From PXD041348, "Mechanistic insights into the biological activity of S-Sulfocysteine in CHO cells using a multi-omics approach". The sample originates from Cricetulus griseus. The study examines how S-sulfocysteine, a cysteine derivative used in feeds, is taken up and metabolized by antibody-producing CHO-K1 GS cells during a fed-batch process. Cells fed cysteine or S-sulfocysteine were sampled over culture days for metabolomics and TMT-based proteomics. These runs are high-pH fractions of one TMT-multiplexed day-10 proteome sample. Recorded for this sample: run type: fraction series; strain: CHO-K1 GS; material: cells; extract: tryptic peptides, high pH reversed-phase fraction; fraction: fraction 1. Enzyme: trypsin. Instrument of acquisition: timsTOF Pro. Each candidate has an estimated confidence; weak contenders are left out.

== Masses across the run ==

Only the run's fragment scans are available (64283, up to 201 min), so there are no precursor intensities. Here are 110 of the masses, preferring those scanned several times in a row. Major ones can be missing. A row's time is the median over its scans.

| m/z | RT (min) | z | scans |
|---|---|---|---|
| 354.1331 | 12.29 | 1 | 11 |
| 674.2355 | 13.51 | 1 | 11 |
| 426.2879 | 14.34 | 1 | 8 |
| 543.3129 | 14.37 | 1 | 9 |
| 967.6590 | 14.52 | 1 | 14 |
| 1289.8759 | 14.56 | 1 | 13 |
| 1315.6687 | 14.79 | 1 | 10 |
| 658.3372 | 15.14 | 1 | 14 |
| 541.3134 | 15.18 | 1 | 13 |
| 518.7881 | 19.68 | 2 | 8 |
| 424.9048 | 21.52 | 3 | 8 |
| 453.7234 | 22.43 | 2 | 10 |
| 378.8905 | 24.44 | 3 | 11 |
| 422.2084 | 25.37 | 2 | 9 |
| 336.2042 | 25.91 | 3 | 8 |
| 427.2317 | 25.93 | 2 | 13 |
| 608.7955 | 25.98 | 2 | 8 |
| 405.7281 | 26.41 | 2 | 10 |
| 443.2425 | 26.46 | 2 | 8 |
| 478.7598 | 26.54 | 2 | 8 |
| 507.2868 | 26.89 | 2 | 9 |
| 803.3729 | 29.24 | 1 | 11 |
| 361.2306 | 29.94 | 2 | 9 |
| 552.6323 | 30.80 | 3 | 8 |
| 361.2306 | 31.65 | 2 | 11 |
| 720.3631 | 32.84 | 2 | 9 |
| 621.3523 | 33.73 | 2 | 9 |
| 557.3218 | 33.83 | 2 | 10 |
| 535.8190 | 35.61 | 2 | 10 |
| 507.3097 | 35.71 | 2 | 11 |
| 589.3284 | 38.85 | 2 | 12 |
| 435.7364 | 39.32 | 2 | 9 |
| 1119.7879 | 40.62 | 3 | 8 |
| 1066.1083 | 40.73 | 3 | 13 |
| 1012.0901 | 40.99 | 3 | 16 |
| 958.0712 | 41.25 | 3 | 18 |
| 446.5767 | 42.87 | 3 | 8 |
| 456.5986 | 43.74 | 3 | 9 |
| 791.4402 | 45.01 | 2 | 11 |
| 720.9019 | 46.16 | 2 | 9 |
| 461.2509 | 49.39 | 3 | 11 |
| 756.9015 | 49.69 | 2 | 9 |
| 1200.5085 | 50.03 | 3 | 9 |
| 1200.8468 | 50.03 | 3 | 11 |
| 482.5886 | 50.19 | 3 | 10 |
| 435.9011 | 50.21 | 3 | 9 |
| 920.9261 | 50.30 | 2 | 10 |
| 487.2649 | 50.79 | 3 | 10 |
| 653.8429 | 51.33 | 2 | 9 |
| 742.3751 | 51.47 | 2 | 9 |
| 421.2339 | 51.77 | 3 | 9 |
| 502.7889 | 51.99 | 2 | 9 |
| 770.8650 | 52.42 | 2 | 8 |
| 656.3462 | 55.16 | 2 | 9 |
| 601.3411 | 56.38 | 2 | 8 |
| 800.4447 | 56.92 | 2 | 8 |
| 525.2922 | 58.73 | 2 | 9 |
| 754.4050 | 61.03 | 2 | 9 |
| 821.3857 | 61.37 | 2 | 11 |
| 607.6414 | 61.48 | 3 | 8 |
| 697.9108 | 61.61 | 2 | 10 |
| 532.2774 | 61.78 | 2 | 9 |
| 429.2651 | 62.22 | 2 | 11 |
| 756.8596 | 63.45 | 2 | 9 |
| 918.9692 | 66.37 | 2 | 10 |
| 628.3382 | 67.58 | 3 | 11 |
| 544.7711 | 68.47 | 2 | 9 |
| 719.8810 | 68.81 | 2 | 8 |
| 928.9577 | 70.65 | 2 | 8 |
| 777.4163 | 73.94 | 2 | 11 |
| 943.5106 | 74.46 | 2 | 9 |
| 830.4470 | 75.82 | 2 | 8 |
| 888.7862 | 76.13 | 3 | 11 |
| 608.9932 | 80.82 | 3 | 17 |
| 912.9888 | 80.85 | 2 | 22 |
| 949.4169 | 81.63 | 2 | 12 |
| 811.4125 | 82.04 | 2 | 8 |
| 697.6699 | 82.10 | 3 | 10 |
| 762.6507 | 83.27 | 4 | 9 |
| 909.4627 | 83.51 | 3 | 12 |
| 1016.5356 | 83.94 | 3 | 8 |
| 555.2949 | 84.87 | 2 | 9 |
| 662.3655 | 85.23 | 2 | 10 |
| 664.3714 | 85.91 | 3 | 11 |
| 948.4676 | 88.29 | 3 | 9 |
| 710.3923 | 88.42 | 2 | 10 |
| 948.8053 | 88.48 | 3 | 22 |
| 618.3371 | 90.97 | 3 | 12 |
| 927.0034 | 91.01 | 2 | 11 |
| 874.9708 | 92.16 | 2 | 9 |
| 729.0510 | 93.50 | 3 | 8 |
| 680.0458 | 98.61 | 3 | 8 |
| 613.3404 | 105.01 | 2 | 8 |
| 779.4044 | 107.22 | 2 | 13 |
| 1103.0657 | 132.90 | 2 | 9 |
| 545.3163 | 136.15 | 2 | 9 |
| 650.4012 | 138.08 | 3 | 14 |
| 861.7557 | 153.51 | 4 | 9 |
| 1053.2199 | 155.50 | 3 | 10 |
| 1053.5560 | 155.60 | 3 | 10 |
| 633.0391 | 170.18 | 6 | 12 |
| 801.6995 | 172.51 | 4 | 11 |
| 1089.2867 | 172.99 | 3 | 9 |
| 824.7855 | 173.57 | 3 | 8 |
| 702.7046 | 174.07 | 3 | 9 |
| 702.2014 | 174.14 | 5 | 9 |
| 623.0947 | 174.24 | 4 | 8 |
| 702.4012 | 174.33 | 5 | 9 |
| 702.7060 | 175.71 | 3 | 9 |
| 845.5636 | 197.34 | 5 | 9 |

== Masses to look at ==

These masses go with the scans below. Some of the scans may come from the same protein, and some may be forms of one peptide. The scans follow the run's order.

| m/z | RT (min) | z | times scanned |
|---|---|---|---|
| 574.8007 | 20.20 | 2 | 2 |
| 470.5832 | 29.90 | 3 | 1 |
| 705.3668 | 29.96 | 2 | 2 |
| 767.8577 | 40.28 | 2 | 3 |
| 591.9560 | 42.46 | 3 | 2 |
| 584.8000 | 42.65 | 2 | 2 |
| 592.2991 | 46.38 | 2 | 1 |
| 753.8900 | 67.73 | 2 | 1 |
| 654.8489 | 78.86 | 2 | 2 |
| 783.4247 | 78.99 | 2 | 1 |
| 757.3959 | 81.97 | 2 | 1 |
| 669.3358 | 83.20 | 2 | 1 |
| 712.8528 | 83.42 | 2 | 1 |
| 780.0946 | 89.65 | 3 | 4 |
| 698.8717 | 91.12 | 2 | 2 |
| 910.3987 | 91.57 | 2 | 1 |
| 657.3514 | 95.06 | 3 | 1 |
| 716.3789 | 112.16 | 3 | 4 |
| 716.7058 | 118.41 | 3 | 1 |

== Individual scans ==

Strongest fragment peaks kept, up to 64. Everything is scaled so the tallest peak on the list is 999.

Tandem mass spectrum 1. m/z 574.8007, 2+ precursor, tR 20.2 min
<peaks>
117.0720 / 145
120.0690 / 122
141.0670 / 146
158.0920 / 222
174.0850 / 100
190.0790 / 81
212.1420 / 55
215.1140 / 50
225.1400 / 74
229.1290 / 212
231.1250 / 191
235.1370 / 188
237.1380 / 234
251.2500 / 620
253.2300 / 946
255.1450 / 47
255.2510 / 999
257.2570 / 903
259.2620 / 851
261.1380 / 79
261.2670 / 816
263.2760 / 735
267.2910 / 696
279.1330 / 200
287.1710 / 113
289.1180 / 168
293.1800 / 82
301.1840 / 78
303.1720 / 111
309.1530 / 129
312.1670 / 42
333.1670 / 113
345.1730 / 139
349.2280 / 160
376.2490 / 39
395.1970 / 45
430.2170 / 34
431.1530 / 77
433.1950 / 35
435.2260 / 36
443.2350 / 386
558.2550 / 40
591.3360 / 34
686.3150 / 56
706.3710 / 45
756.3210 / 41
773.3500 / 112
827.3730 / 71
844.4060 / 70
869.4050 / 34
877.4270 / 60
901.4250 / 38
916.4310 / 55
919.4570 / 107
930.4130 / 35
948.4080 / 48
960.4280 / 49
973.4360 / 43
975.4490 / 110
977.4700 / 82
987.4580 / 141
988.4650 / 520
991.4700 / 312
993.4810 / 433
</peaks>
Call: (tmtpro)-ASGADGGGPR
Probability: 0.90
Annotated peaks:
158.0920 y1-NH3
255.1450 y2-NH3
312.1670 y3-NH3
376.2490 b1
443.2350 y5
558.2550 y6
591.3360 b4
686.3150 y8
706.3710 b5
756.3210 y9-NH3
773.3500 y9
877.4270 b8

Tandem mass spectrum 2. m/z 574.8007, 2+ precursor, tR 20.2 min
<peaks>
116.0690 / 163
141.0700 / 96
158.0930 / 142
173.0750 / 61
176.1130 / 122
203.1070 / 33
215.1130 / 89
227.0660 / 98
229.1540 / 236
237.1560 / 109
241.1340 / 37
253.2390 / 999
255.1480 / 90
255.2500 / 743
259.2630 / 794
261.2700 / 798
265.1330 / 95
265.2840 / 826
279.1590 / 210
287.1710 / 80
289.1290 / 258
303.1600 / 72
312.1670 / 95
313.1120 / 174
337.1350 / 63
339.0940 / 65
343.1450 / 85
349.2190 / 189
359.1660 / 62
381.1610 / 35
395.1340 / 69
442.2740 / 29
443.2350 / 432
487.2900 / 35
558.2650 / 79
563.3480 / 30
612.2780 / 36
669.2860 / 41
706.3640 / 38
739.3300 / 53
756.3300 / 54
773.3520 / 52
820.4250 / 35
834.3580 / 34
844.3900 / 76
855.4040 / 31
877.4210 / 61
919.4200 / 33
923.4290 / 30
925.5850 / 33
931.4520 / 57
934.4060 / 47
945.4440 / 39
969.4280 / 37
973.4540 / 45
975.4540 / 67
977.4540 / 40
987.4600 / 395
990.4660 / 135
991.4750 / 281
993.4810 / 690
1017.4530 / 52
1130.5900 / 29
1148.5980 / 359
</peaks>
Same precursor as scan 1 and at about the same time. Recurring here: scan 1's b5, b8, y5, y6 and y9.
Call: (tmtpro)-ASGADGGGPR
Probability: 0.90
Annotated peaks:
158.0930 y1-NH3
255.1480 y2-NH3
312.1670 y3-NH3
443.2350 y5
558.2650 y6
612.2780 y7-NH3
669.2860 y8-NH3
706.3640 b5
756.3300 y9-NH3
773.3520 y9
820.4250 b7
877.4210 b8
1148.5980 p

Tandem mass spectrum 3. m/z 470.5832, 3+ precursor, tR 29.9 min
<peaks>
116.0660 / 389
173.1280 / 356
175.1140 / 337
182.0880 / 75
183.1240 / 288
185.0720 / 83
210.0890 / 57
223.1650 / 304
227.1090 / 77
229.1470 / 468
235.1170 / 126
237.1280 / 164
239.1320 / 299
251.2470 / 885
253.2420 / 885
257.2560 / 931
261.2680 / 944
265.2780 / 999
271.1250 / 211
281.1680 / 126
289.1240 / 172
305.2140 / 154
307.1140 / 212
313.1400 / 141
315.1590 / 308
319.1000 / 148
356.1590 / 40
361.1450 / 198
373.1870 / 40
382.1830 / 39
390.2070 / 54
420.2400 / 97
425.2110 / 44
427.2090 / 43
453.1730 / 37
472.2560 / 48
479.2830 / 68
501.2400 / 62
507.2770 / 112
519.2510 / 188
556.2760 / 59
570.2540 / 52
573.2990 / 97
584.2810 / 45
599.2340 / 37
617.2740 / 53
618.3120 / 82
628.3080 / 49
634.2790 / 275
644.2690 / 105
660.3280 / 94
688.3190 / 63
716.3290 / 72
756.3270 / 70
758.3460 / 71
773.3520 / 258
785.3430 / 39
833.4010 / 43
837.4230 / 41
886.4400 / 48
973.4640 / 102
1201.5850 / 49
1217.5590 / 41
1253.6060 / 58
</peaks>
Call: (tmtpro)-DSLRDESQR
Probability: 0.90
Annotated peaks:
305.2140 intact tag
373.1870 y3-NH3
390.2070 y3
420.2400 b1
479.2830 a2
501.2400 y4-H2O
507.2770 b2
519.2510 y4
618.3120 b8++
634.2790 y5
773.3520 y6-NH3
886.4400 y7-NH3
973.4640 y8-NH3

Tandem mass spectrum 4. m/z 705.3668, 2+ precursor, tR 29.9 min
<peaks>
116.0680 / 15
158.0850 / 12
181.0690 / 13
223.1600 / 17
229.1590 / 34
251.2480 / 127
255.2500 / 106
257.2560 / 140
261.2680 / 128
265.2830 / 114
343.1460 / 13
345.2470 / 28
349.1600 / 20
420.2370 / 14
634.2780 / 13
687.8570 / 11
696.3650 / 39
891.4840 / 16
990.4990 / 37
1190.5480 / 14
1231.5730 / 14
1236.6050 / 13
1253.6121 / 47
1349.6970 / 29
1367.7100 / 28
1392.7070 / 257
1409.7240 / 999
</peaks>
Call: (tmtpro)-DSLRDESQR
Probability: 0.90
Annotated peaks:
420.2370 b1
634.2780 y5
696.3650 p-H2O++
891.4840 b5
990.4990 y8
1409.7240 p

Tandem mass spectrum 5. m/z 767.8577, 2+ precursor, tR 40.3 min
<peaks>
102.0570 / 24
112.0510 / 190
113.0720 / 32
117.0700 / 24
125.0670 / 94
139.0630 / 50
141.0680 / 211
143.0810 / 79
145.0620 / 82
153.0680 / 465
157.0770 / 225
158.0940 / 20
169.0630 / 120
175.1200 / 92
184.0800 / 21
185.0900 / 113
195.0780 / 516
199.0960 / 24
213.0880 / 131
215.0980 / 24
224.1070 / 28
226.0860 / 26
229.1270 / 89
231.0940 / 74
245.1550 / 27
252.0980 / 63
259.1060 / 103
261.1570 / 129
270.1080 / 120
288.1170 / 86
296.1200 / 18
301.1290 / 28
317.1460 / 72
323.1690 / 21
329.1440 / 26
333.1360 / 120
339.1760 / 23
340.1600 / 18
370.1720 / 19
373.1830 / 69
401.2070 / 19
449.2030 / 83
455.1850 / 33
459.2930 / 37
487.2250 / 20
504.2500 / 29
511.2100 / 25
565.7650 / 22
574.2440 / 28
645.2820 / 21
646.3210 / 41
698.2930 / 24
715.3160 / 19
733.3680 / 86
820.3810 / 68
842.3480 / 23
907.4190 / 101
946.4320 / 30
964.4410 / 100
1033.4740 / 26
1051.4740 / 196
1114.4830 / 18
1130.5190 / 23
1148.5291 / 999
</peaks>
Call: (ac)-STGVPSGSSSAAAGSNR
Probability: 0.99
Annotated peaks:
158.0940 y1-NH3
175.1200 y1
213.0880 b2-H2O
231.0940 b2
270.1080 b3-H2O
288.1170 b3
317.1460 int SSAA
329.1440 int PSGS
333.1360 int SSSA
487.2250 y5-NH3
504.2500 y5
565.7650 y13-H2O++
646.3210 y7
715.3160 b8
733.3680 y8
820.3810 y9
907.4190 y10
946.4320 y11-H2O
964.4410 y11
1033.4740 y12-H2O
1051.4740 y12
1130.5190 y13-H2O
1148.5291 y13

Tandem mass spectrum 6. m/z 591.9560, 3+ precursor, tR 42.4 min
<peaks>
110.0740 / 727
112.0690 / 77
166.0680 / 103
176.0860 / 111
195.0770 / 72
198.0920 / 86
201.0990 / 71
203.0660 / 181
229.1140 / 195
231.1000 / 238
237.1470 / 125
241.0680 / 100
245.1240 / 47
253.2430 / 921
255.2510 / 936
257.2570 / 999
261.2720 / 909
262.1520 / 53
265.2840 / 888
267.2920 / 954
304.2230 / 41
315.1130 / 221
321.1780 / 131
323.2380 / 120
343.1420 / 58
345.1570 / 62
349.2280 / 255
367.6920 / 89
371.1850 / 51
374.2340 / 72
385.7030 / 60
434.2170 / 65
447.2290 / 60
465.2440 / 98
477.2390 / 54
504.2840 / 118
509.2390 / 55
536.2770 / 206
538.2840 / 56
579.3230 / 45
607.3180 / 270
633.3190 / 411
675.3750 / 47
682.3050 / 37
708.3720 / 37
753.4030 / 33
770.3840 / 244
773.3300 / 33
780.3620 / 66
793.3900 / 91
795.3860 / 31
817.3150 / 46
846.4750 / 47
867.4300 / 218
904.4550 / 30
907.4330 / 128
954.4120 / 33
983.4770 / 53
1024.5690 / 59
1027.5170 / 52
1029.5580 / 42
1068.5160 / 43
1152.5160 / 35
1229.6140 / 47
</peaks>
Call: (tmtpro)-C(cam)AAEGNPHELESR
Probability: 0.99
Annotated peaks:
110.0740 Imm-H
245.1240 y2-NH3
262.1520 y2
434.2170 y7++
465.2440 b1
504.2840 y4
536.2770 b2
579.3230 a3
607.3180 b3
633.3190 y5
770.3840 y6
793.3900 b5
867.4300 y7
907.4330 b6

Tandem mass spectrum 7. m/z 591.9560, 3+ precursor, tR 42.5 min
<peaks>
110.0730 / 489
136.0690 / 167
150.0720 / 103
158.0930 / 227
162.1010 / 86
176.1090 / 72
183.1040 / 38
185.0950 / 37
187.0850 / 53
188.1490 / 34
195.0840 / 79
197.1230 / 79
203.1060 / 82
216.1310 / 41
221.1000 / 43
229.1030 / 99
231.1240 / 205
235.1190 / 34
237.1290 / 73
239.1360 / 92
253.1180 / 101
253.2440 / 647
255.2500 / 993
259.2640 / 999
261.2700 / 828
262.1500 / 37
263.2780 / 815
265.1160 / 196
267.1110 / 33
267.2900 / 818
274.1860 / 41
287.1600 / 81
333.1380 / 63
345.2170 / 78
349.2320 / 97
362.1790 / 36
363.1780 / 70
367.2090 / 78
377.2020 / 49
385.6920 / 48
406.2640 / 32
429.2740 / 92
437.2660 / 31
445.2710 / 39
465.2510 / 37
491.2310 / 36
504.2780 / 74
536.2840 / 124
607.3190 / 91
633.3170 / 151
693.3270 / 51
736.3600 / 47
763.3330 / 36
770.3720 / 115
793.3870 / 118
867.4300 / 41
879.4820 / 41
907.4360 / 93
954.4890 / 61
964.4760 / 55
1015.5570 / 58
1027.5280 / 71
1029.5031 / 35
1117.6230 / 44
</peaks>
The same precursor as scan 6 and at about the same time. Shared peaks include scan 6's b3, b5, b6, y2, y4, y5, y6 and y7.
Call: (tmtpro)-C(cam)AAEGNPHELESR
Probability: 0.99
Annotated peaks:
110.0730 Imm-H
158.0930 y1-NH3
262.1500 y2
385.6920 y6++
465.2510 b1
504.2780 y4
536.2840 b2
607.3190 b3
633.3170 y5
736.3600 b4
770.3720 y6
793.3870 b5
867.4300 y7
907.4360 b6

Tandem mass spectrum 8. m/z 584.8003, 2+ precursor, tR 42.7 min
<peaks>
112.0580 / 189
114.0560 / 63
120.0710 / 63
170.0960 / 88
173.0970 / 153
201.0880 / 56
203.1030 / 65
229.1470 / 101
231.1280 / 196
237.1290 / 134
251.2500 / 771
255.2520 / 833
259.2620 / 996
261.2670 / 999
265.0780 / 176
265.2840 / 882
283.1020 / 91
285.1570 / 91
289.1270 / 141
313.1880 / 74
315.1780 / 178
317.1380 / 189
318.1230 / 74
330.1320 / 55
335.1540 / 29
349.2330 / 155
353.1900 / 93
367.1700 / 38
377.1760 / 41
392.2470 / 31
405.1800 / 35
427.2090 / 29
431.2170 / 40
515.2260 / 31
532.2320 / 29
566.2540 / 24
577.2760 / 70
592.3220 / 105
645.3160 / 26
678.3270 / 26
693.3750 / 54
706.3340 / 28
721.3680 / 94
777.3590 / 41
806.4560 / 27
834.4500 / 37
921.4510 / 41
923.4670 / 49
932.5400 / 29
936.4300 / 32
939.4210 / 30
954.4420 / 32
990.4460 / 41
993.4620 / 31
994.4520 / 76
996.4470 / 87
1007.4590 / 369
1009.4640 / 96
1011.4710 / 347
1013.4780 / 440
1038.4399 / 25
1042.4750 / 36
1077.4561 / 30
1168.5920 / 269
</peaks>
Call: unassigned

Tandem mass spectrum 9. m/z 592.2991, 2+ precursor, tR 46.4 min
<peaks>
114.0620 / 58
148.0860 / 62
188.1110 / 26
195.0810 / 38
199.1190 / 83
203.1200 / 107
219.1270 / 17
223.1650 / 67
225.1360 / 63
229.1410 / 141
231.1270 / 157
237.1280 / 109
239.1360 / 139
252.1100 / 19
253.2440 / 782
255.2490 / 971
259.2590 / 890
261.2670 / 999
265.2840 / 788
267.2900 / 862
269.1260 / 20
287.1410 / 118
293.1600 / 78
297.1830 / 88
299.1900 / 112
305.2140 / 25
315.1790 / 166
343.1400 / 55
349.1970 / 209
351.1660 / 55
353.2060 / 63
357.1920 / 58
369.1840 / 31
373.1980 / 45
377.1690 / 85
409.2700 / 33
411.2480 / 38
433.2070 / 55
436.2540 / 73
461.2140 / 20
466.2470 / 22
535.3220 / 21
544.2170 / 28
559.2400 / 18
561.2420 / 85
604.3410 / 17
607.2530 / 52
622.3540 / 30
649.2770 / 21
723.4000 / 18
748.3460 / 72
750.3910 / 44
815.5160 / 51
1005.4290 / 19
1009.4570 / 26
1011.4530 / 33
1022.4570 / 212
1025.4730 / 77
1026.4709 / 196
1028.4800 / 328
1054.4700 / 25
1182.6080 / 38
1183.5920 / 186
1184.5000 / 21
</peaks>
Call: (tmtpro)-MVSEEER
Probability: 0.90
Annotated peaks:
305.2140 intact tag
433.2070 y3
436.2540 b1
535.3220 b2
604.3410 b3-H2O
622.3540 b3
649.2770 y5
748.3460 y6
1183.5920 p

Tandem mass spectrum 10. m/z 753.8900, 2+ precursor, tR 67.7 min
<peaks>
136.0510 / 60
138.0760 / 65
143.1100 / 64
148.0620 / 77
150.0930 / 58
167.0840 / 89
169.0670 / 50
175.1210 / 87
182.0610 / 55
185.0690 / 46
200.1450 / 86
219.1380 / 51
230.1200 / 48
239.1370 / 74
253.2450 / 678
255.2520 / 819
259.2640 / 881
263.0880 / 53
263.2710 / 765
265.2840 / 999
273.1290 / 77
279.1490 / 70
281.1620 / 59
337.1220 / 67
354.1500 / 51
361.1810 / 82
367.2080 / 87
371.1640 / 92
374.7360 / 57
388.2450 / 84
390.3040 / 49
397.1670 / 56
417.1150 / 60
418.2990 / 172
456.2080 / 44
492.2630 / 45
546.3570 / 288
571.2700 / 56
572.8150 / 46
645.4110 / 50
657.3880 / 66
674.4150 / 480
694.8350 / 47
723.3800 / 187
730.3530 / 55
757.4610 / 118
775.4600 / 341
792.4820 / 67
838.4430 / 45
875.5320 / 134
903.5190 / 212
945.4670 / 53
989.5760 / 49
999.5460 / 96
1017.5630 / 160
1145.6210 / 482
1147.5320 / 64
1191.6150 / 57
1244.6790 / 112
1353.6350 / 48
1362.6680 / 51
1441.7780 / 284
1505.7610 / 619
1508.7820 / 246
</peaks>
Call: (tmtpro)-LQQTQNQVDE
Probability: 0.99
Annotated peaks:
148.0620 y1
263.0880 y2
371.1640 int QNQ
390.3040 a1
418.2990 b1
546.3570 b2
657.3880 b3-NH3
674.4150 b3
757.4610 b4-H2O
775.4600 b4
875.5320 a5
903.5190 b5
999.5460 b6-H2O
1017.5630 b6
1145.6210 b7
1244.6790 b8

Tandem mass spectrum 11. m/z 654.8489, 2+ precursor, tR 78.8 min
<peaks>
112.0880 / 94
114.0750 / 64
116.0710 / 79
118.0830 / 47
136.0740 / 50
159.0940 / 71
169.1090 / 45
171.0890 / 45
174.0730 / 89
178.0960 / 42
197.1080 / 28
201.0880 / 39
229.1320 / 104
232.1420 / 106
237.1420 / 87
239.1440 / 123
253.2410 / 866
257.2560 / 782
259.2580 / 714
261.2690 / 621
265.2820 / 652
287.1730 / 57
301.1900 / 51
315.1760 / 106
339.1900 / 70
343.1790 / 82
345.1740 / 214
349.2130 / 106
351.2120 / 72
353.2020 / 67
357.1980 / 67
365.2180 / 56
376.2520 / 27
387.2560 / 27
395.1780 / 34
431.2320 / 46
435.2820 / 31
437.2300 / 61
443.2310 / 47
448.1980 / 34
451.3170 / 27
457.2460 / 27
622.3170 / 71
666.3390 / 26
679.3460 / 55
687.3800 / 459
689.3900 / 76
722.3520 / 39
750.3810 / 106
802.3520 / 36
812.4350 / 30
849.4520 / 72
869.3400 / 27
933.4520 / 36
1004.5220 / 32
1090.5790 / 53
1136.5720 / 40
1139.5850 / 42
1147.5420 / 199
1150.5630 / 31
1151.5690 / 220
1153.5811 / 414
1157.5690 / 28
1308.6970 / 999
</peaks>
Call: (tmtpro)-AMDGAVLDGR
Probability: 0.60
Annotated peaks:
112.0880 Imm-R-NH3
232.1420 y2
376.2520 b1
443.2310 y4-NH3
622.3170 b3
679.3460 b4
687.3800 y7
750.3810 b5
849.4520 b6
933.4520 y9
1308.6970 p

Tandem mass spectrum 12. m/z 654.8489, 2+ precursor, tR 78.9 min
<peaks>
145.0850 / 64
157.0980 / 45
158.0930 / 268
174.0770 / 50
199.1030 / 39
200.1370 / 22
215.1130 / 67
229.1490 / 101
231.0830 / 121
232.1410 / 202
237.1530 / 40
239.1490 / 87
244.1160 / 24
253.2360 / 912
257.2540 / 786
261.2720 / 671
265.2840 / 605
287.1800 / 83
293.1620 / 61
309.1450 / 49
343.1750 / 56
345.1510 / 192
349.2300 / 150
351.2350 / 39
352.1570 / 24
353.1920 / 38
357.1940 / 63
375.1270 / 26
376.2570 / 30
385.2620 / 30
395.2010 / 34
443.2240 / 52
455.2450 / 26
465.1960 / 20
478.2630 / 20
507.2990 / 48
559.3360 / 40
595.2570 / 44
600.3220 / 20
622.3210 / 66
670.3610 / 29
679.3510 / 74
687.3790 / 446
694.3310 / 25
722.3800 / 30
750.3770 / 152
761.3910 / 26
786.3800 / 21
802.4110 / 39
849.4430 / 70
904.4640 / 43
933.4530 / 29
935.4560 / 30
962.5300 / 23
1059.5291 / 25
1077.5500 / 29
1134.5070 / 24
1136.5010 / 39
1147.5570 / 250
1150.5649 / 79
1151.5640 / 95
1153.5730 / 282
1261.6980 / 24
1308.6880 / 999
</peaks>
Call: (tmtpro)-AMDGAVLDGR
Probability: 0.99
Annotated peaks:
158.0930 y1-NH3
215.1130 y2-NH3
232.1410 y2
376.2570 b1
443.2240 y4-NH3
507.2990 b2
622.3210 b3
670.3610 y7-NH3
679.3510 b4
687.3790 y7
722.3800 a5
750.3770 b5
802.4110 y8
849.4430 b6
933.4530 y9
962.5300 b7
1059.5291 b8-H2O
1077.5500 b8
1308.6880 p

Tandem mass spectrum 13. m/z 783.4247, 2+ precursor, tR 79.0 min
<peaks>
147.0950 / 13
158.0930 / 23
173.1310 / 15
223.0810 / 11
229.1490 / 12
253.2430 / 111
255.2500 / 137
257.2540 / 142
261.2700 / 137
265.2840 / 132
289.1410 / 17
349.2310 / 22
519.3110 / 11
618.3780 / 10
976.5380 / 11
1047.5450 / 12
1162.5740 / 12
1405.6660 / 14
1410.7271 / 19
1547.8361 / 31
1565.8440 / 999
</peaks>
Call: (tmtpro)-VDVTEQTGLSGR
Probability: 0.90
Annotated peaks:
158.0930 y1-NH3
519.3110 b2
618.3780 b3
976.5380 b6
1047.5450 y10
1162.5740 y11
1565.8440 p

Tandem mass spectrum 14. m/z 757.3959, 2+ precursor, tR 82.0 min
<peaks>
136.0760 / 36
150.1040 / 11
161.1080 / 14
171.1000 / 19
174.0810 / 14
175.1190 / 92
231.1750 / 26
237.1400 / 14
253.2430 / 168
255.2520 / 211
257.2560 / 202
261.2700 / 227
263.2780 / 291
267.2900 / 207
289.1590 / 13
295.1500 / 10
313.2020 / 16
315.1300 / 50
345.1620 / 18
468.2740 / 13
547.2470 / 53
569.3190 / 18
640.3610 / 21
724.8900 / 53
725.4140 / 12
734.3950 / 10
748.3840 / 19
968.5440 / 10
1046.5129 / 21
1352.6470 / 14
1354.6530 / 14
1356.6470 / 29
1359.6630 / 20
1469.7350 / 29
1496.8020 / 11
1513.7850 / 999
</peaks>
Call: (tmtpro)-YTALVDNEER
Probability: 0.90
Annotated peaks:
136.0760 Imm-Y
175.1190 y1
468.2740 b1
547.2470 y4
569.3190 b2
640.3610 b3
748.3840 p-H2O++
1046.5129 y9
1513.7850 p

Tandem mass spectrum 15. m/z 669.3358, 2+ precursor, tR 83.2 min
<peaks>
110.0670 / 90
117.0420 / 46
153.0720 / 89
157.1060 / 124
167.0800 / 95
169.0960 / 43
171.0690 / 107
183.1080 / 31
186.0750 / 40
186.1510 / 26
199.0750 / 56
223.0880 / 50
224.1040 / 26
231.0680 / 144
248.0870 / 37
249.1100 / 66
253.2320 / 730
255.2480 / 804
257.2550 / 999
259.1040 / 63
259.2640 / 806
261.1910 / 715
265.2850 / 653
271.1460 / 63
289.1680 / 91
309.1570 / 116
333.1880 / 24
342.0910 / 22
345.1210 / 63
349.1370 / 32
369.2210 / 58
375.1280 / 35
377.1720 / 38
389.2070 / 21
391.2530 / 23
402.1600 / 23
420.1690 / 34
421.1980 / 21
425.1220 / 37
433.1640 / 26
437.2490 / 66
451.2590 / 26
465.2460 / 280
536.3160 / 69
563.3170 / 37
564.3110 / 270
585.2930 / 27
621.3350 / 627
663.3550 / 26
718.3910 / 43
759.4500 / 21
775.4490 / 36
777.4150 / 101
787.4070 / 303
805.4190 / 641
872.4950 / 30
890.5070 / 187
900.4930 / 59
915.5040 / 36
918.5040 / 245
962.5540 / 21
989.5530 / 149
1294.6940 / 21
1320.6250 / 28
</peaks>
Call: (tmtpro)-C(cam)VGPSLATDN
Probability: 0.99
Annotated peaks:
248.0870 y2
349.1370 y3
402.1600 y4-H2O
420.1690 y4
437.2490 a1
465.2460 b1
536.3160 a2
564.3110 b2
621.3350 b3
718.3910 b4
787.4070 b5-H2O
805.4190 b5
890.5070 a6
900.4930 b6-H2O
918.5040 b6
989.5530 b7

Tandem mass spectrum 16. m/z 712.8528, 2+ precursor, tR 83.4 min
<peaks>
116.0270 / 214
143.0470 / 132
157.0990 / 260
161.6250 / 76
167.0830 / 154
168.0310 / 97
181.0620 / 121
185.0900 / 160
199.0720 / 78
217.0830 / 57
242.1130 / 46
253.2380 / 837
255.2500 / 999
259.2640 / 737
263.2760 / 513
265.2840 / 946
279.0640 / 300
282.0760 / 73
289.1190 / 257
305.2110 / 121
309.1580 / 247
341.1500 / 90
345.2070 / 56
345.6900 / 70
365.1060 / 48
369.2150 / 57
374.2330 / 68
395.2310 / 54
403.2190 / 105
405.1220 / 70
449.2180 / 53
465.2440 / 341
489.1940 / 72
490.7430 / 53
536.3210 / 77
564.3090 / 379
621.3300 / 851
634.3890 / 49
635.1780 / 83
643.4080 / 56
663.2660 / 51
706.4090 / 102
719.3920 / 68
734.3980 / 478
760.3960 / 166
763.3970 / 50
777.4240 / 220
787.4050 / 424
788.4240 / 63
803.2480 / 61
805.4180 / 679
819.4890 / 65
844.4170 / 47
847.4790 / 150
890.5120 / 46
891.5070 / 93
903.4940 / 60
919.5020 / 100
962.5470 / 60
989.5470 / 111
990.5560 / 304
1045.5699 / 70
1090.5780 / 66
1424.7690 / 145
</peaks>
Relative to scan 15, this peptide measures about 87.03 Da heavier. Shared peaks include scan 15's b1, b2, b3, b5 and b7.
Call: (tmtpro)-C(cam)VGPSLATDNS
Probability: 0.98
Annotated peaks:
242.1130 int GPS
305.2110 intact tag
465.2440 b1
489.1940 y5-H2O
536.3210 a2
564.3090 b2
621.3300 b3
777.4240 a5
787.4050 b5-H2O
805.4180 b5
989.5470 b7
1090.5780 b8

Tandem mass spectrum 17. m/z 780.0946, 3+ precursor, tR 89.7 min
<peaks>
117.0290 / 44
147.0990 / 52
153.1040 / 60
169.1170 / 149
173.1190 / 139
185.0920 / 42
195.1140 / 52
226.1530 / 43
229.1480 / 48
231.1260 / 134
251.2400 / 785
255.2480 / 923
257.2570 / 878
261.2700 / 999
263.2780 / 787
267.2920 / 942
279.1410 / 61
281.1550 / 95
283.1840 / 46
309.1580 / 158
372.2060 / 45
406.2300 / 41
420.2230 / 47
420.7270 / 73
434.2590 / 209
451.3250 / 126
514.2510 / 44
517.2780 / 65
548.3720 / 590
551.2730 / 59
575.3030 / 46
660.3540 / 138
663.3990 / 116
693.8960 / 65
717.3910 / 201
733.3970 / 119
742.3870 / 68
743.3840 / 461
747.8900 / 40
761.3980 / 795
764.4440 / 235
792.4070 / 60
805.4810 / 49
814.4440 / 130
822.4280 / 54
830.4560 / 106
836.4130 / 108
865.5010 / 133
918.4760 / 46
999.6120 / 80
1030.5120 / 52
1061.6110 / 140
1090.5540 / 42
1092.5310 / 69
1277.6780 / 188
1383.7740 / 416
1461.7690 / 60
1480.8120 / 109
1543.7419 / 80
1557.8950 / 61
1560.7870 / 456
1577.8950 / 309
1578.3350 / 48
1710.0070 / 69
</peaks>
Call: (tmtpro)-EPETPPPPAGPVTTDPK(tmtpro)
Probability: 0.99
Annotated peaks:
420.2230 int PPPAG
434.2590 b1
451.3250 y1
514.2510 int PVTTD
517.2780 int PPPPAG
548.3720 y2
660.3540 b3
663.3990 y3
743.3840 b4-H2O
761.3980 b4
764.4440 y4
865.5010 y5
1061.6110 y7
1277.6780 b10
1383.7740 y11
1480.8120 y12
1577.8950 y13

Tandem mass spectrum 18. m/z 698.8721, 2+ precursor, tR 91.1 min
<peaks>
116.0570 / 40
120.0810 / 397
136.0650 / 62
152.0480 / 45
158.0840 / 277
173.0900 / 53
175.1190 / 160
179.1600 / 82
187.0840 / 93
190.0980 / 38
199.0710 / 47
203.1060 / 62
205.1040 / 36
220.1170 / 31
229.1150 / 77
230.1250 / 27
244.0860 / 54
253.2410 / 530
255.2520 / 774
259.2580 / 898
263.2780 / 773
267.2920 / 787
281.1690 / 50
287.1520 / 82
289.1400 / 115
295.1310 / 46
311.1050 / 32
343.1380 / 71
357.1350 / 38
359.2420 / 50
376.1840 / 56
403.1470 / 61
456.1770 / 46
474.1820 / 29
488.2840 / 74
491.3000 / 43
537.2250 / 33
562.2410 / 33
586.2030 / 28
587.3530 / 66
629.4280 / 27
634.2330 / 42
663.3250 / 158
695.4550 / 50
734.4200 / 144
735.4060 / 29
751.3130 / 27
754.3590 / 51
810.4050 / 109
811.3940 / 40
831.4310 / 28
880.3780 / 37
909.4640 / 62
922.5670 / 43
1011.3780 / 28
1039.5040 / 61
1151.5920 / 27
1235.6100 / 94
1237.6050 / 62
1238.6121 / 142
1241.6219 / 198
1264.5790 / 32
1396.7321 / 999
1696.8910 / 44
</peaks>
Call: (tmtpro)-NEDFVEIAR
Probability: 0.90
Annotated peaks:
120.0810 Imm-F
175.1190 y1
359.2420 y3
488.2840 y4
587.3530 y5
663.3250 b3
734.4200 y6
831.4310 y7-H2O
909.4640 b5
1151.5920 b7
1396.7321 p

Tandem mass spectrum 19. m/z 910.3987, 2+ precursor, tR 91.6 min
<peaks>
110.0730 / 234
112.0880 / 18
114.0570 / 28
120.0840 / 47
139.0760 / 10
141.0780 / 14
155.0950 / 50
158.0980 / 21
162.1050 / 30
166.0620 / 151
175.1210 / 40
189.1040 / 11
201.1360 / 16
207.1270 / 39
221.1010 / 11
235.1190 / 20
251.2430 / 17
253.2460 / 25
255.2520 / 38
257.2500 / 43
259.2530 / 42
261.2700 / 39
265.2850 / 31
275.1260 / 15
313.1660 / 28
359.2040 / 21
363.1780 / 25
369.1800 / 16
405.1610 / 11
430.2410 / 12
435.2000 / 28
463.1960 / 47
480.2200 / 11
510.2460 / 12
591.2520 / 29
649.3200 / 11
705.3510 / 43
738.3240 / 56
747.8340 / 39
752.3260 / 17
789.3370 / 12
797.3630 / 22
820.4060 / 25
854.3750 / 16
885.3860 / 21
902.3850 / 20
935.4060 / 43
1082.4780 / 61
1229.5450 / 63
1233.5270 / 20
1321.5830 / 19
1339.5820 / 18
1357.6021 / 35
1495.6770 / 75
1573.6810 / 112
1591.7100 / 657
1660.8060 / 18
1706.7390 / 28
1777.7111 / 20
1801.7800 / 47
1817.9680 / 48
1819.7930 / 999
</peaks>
Call: (ac)-ADPHQFFDDTSSAPSR
Probability: 0.99
Annotated peaks:
110.0730 Imm-H
112.0880 Imm-R-NH3
114.0570 b1
175.1210 y1
235.1190 int PH
359.2040 y3
363.1780 int PHQ
430.2410 y4
435.2000 a4
463.1960 b4
510.2460 int PHQF
591.2520 b5
705.3510 y7
738.3240 b6
747.8340 y13++
885.3860 b7
935.4060 y9
1082.4780 y10
1229.5450 y11
1339.5820 y12-H2O
1357.6021 y12
1591.7100 y14
1706.7390 y15
1819.7930 p

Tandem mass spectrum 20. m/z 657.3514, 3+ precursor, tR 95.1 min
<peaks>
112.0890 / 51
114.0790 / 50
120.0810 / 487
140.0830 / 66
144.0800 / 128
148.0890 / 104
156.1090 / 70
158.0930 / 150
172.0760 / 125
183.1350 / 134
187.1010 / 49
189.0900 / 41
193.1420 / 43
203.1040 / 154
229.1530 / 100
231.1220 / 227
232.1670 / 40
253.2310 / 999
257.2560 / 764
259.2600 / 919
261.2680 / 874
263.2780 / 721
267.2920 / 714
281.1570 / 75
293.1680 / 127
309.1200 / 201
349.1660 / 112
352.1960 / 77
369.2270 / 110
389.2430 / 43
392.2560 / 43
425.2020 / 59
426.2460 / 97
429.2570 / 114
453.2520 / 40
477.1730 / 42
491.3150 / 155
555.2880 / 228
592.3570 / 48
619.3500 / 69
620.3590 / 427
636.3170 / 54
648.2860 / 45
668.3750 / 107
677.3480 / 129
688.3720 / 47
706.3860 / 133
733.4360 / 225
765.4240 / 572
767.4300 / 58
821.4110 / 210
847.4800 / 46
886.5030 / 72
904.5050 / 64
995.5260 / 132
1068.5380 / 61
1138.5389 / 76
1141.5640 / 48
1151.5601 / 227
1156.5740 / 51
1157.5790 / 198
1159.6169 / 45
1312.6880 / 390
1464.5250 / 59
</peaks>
Call: (tmtpro)-SVELNGATEPIEGPPR
Probability: 0.99
Annotated peaks:
158.0930 y1-NH3
352.1960 y3-NH3
369.2270 y3
426.2460 y4
491.3150 b2
555.2880 y5
592.3570 a3
620.3590 b3
668.3750 y6
733.4360 b4
765.4240 y7
847.4800 b5
886.5030 b6-H2O
904.5050 b6
995.5260 y9

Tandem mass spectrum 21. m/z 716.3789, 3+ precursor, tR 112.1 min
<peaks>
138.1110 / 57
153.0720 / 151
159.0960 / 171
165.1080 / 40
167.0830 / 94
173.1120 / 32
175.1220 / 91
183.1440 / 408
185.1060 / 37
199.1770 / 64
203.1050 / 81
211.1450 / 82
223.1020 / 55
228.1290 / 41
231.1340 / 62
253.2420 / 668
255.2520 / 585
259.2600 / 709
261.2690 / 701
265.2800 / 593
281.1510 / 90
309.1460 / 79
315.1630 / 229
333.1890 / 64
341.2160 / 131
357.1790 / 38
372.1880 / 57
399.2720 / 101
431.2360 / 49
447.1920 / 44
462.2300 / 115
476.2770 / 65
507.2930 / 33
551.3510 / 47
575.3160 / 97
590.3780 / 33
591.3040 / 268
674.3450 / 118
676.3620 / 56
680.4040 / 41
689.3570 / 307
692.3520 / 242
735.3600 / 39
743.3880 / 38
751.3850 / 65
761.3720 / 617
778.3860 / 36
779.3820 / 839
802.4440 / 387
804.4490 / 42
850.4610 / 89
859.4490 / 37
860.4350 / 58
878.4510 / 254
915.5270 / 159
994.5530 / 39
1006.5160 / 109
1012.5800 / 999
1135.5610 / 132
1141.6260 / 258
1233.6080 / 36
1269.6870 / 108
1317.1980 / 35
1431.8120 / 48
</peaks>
Call: (tmtpro)-NGDTSVQEPLLNLEGTR
Probability: 0.99
Annotated peaks:
175.1220 y1
211.1450 int PL
223.1020 y4-NH3++
333.1890 y3
341.2160 int LLN
357.1790 int VQE
462.2300 y4
476.2770 b2
575.3160 y5
591.3040 b3
674.3450 b4-H2O
676.3620 y12-NH3++
689.3570 y6
692.3520 b4
761.3720 b5-H2O
779.3820 b5
802.4440 y7
850.4610 a6
860.4350 b6-H2O
878.4510 b6
915.5270 y8
994.5530 y9-H2O
1006.5160 b7
1012.5800 y9
1135.5610 b8
1141.6260 y10
1269.6870 y11

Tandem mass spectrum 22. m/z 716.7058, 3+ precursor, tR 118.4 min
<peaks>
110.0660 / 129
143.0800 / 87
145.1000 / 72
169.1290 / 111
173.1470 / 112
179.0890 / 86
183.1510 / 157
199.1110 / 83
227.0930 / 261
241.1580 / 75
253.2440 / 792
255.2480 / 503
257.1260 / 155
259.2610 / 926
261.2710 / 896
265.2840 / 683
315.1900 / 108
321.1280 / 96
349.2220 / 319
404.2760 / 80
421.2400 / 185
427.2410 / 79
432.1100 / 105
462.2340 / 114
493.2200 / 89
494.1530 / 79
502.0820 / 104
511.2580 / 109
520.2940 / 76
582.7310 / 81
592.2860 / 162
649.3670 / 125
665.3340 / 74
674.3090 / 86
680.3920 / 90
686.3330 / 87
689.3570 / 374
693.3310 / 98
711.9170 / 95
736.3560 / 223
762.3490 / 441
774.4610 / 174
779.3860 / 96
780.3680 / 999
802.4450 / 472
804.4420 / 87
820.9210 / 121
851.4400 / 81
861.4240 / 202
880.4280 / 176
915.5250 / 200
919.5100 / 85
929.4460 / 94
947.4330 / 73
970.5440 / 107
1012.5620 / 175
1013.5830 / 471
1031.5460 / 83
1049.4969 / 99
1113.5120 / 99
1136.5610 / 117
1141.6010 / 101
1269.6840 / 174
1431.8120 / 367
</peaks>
Compared with scan 21, this peptide measures about 0.98 Da heavier. The peaks in common include scan 21's y4, y6, y7, y8, y9, y10 and y11. Shifted by that mass: scan 21's b3 to 592.2860, b4 to 693.3310, b5 to 780.3680, b8 to 1136.5610.
Call: (tmtpro)-N(deam)GDTSVQEPLLNLEGTR
Probability: 0.95
Annotated peaks:
462.2340 y4
592.2860 b3
680.3920 int PLLNLE
689.3570 y6
693.3310 b4
762.3490 b5-H2O
780.3680 b5
802.4450 y7
861.4240 b6-H2O
915.5250 y8
1012.5620 y9
1136.5610 b8
1141.6010 y10
1269.6840 y11

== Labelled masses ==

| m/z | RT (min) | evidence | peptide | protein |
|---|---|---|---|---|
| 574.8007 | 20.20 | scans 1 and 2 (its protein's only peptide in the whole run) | (tmtpro)-ASGADGGGPR | Elp4 (rests on one peptide) |
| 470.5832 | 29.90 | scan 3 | (tmtpro)-DSLRDESQR | Coiled-coil domain-containing protein 43 (G3HLK9) |
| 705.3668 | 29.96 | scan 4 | (tmtpro)-DSLRDESQR | Coiled-coil domain-containing protein 43 (G3HLK9) |
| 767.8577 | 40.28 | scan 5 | (ac)-STGVPSGSSSAAAGSNR | Vamp3 |
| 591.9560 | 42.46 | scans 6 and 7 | (tmtpro)-C(cam)AAEGNPHELESR | Striatin-4 (A0A8C2LED1) |
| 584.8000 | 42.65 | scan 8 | not assigned | - |
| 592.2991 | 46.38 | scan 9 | (tmtpro)-MVSEEER | Coiled-coil domain-containing protein 43 (G3HLK9) |
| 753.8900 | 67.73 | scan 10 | (tmtpro)-LQQTQNQVDE | Vamp3 |
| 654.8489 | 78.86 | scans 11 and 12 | (tmtpro)-AMDGAVLDGR | Serine/arginine-rich splicing factor 2 (A0A8C2MYX4) |
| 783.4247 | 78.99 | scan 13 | (tmtpro)-VDVTEQTGLSGR | Tmx1 |
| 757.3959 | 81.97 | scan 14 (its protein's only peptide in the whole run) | (tmtpro)-YTALVDNEER | Atp5pd (rests on one peptide) |
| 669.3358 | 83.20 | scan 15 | (tmtpro)-C(cam)VGPSLATDN | Tmx1 |
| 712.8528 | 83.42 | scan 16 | (tmtpro)-C(cam)VGPSLATDNS | Tmx1 |
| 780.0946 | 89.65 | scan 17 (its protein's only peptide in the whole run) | (tmtpro)-EPETPPPPAGPVTTDPK(tmtpro) | Putative UPF0235 protein C15orf40 like protein (A0A061IC18) (rests on one peptide) |
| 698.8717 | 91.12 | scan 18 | (tmtpro)-NEDFVEIAR | Synj1 |
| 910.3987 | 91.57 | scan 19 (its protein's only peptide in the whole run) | (ac)-ADPHQFFDDTSSAPSR | Protein YIF1 (A0A9J7GJX3) (rests on one peptide) |
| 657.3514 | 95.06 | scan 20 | (tmtpro)-SVELNGATEPIEGPPR | Striatin-4 (A0A8C2LED1) |
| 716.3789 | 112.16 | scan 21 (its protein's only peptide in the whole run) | (tmtpro)-NGDTSVQEPLLNLEGTR | Mrps34 (rests on one peptide) |
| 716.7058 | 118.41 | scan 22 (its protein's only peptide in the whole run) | (tmtpro)-N(deam)GDTSVQEPLLNLEGTR | Mrps34 (rests on one peptide) |

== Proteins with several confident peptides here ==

- Scans 3, 4 and 9: 2 peptides of Coiled-coil domain-containing protein 43 (I79_011599, G3HLK9). These scans cover residues 168-174 and 286-294 of its 328 residues.
- Scans 5 and 10: 2 peptides of Vesicle-associated membrane protein 3 (Vamp3, A0A8C2MYE8). These scans cover residues 2-18 and 20-29 of its 104 residues.
- Scans 6, 7 and 20: 2 peptides of Striatin-4 (A0A8C2LED1). These scans cover residues 213-228 and 344-356 of its 769 residues.
- Scans 13, 15 and 16: 3 peptides of Thioredoxin-related transmembrane protein 1 (Tmx1, G3ILB1). These scans cover residues 83-94 and 268-278 of its 278 residues.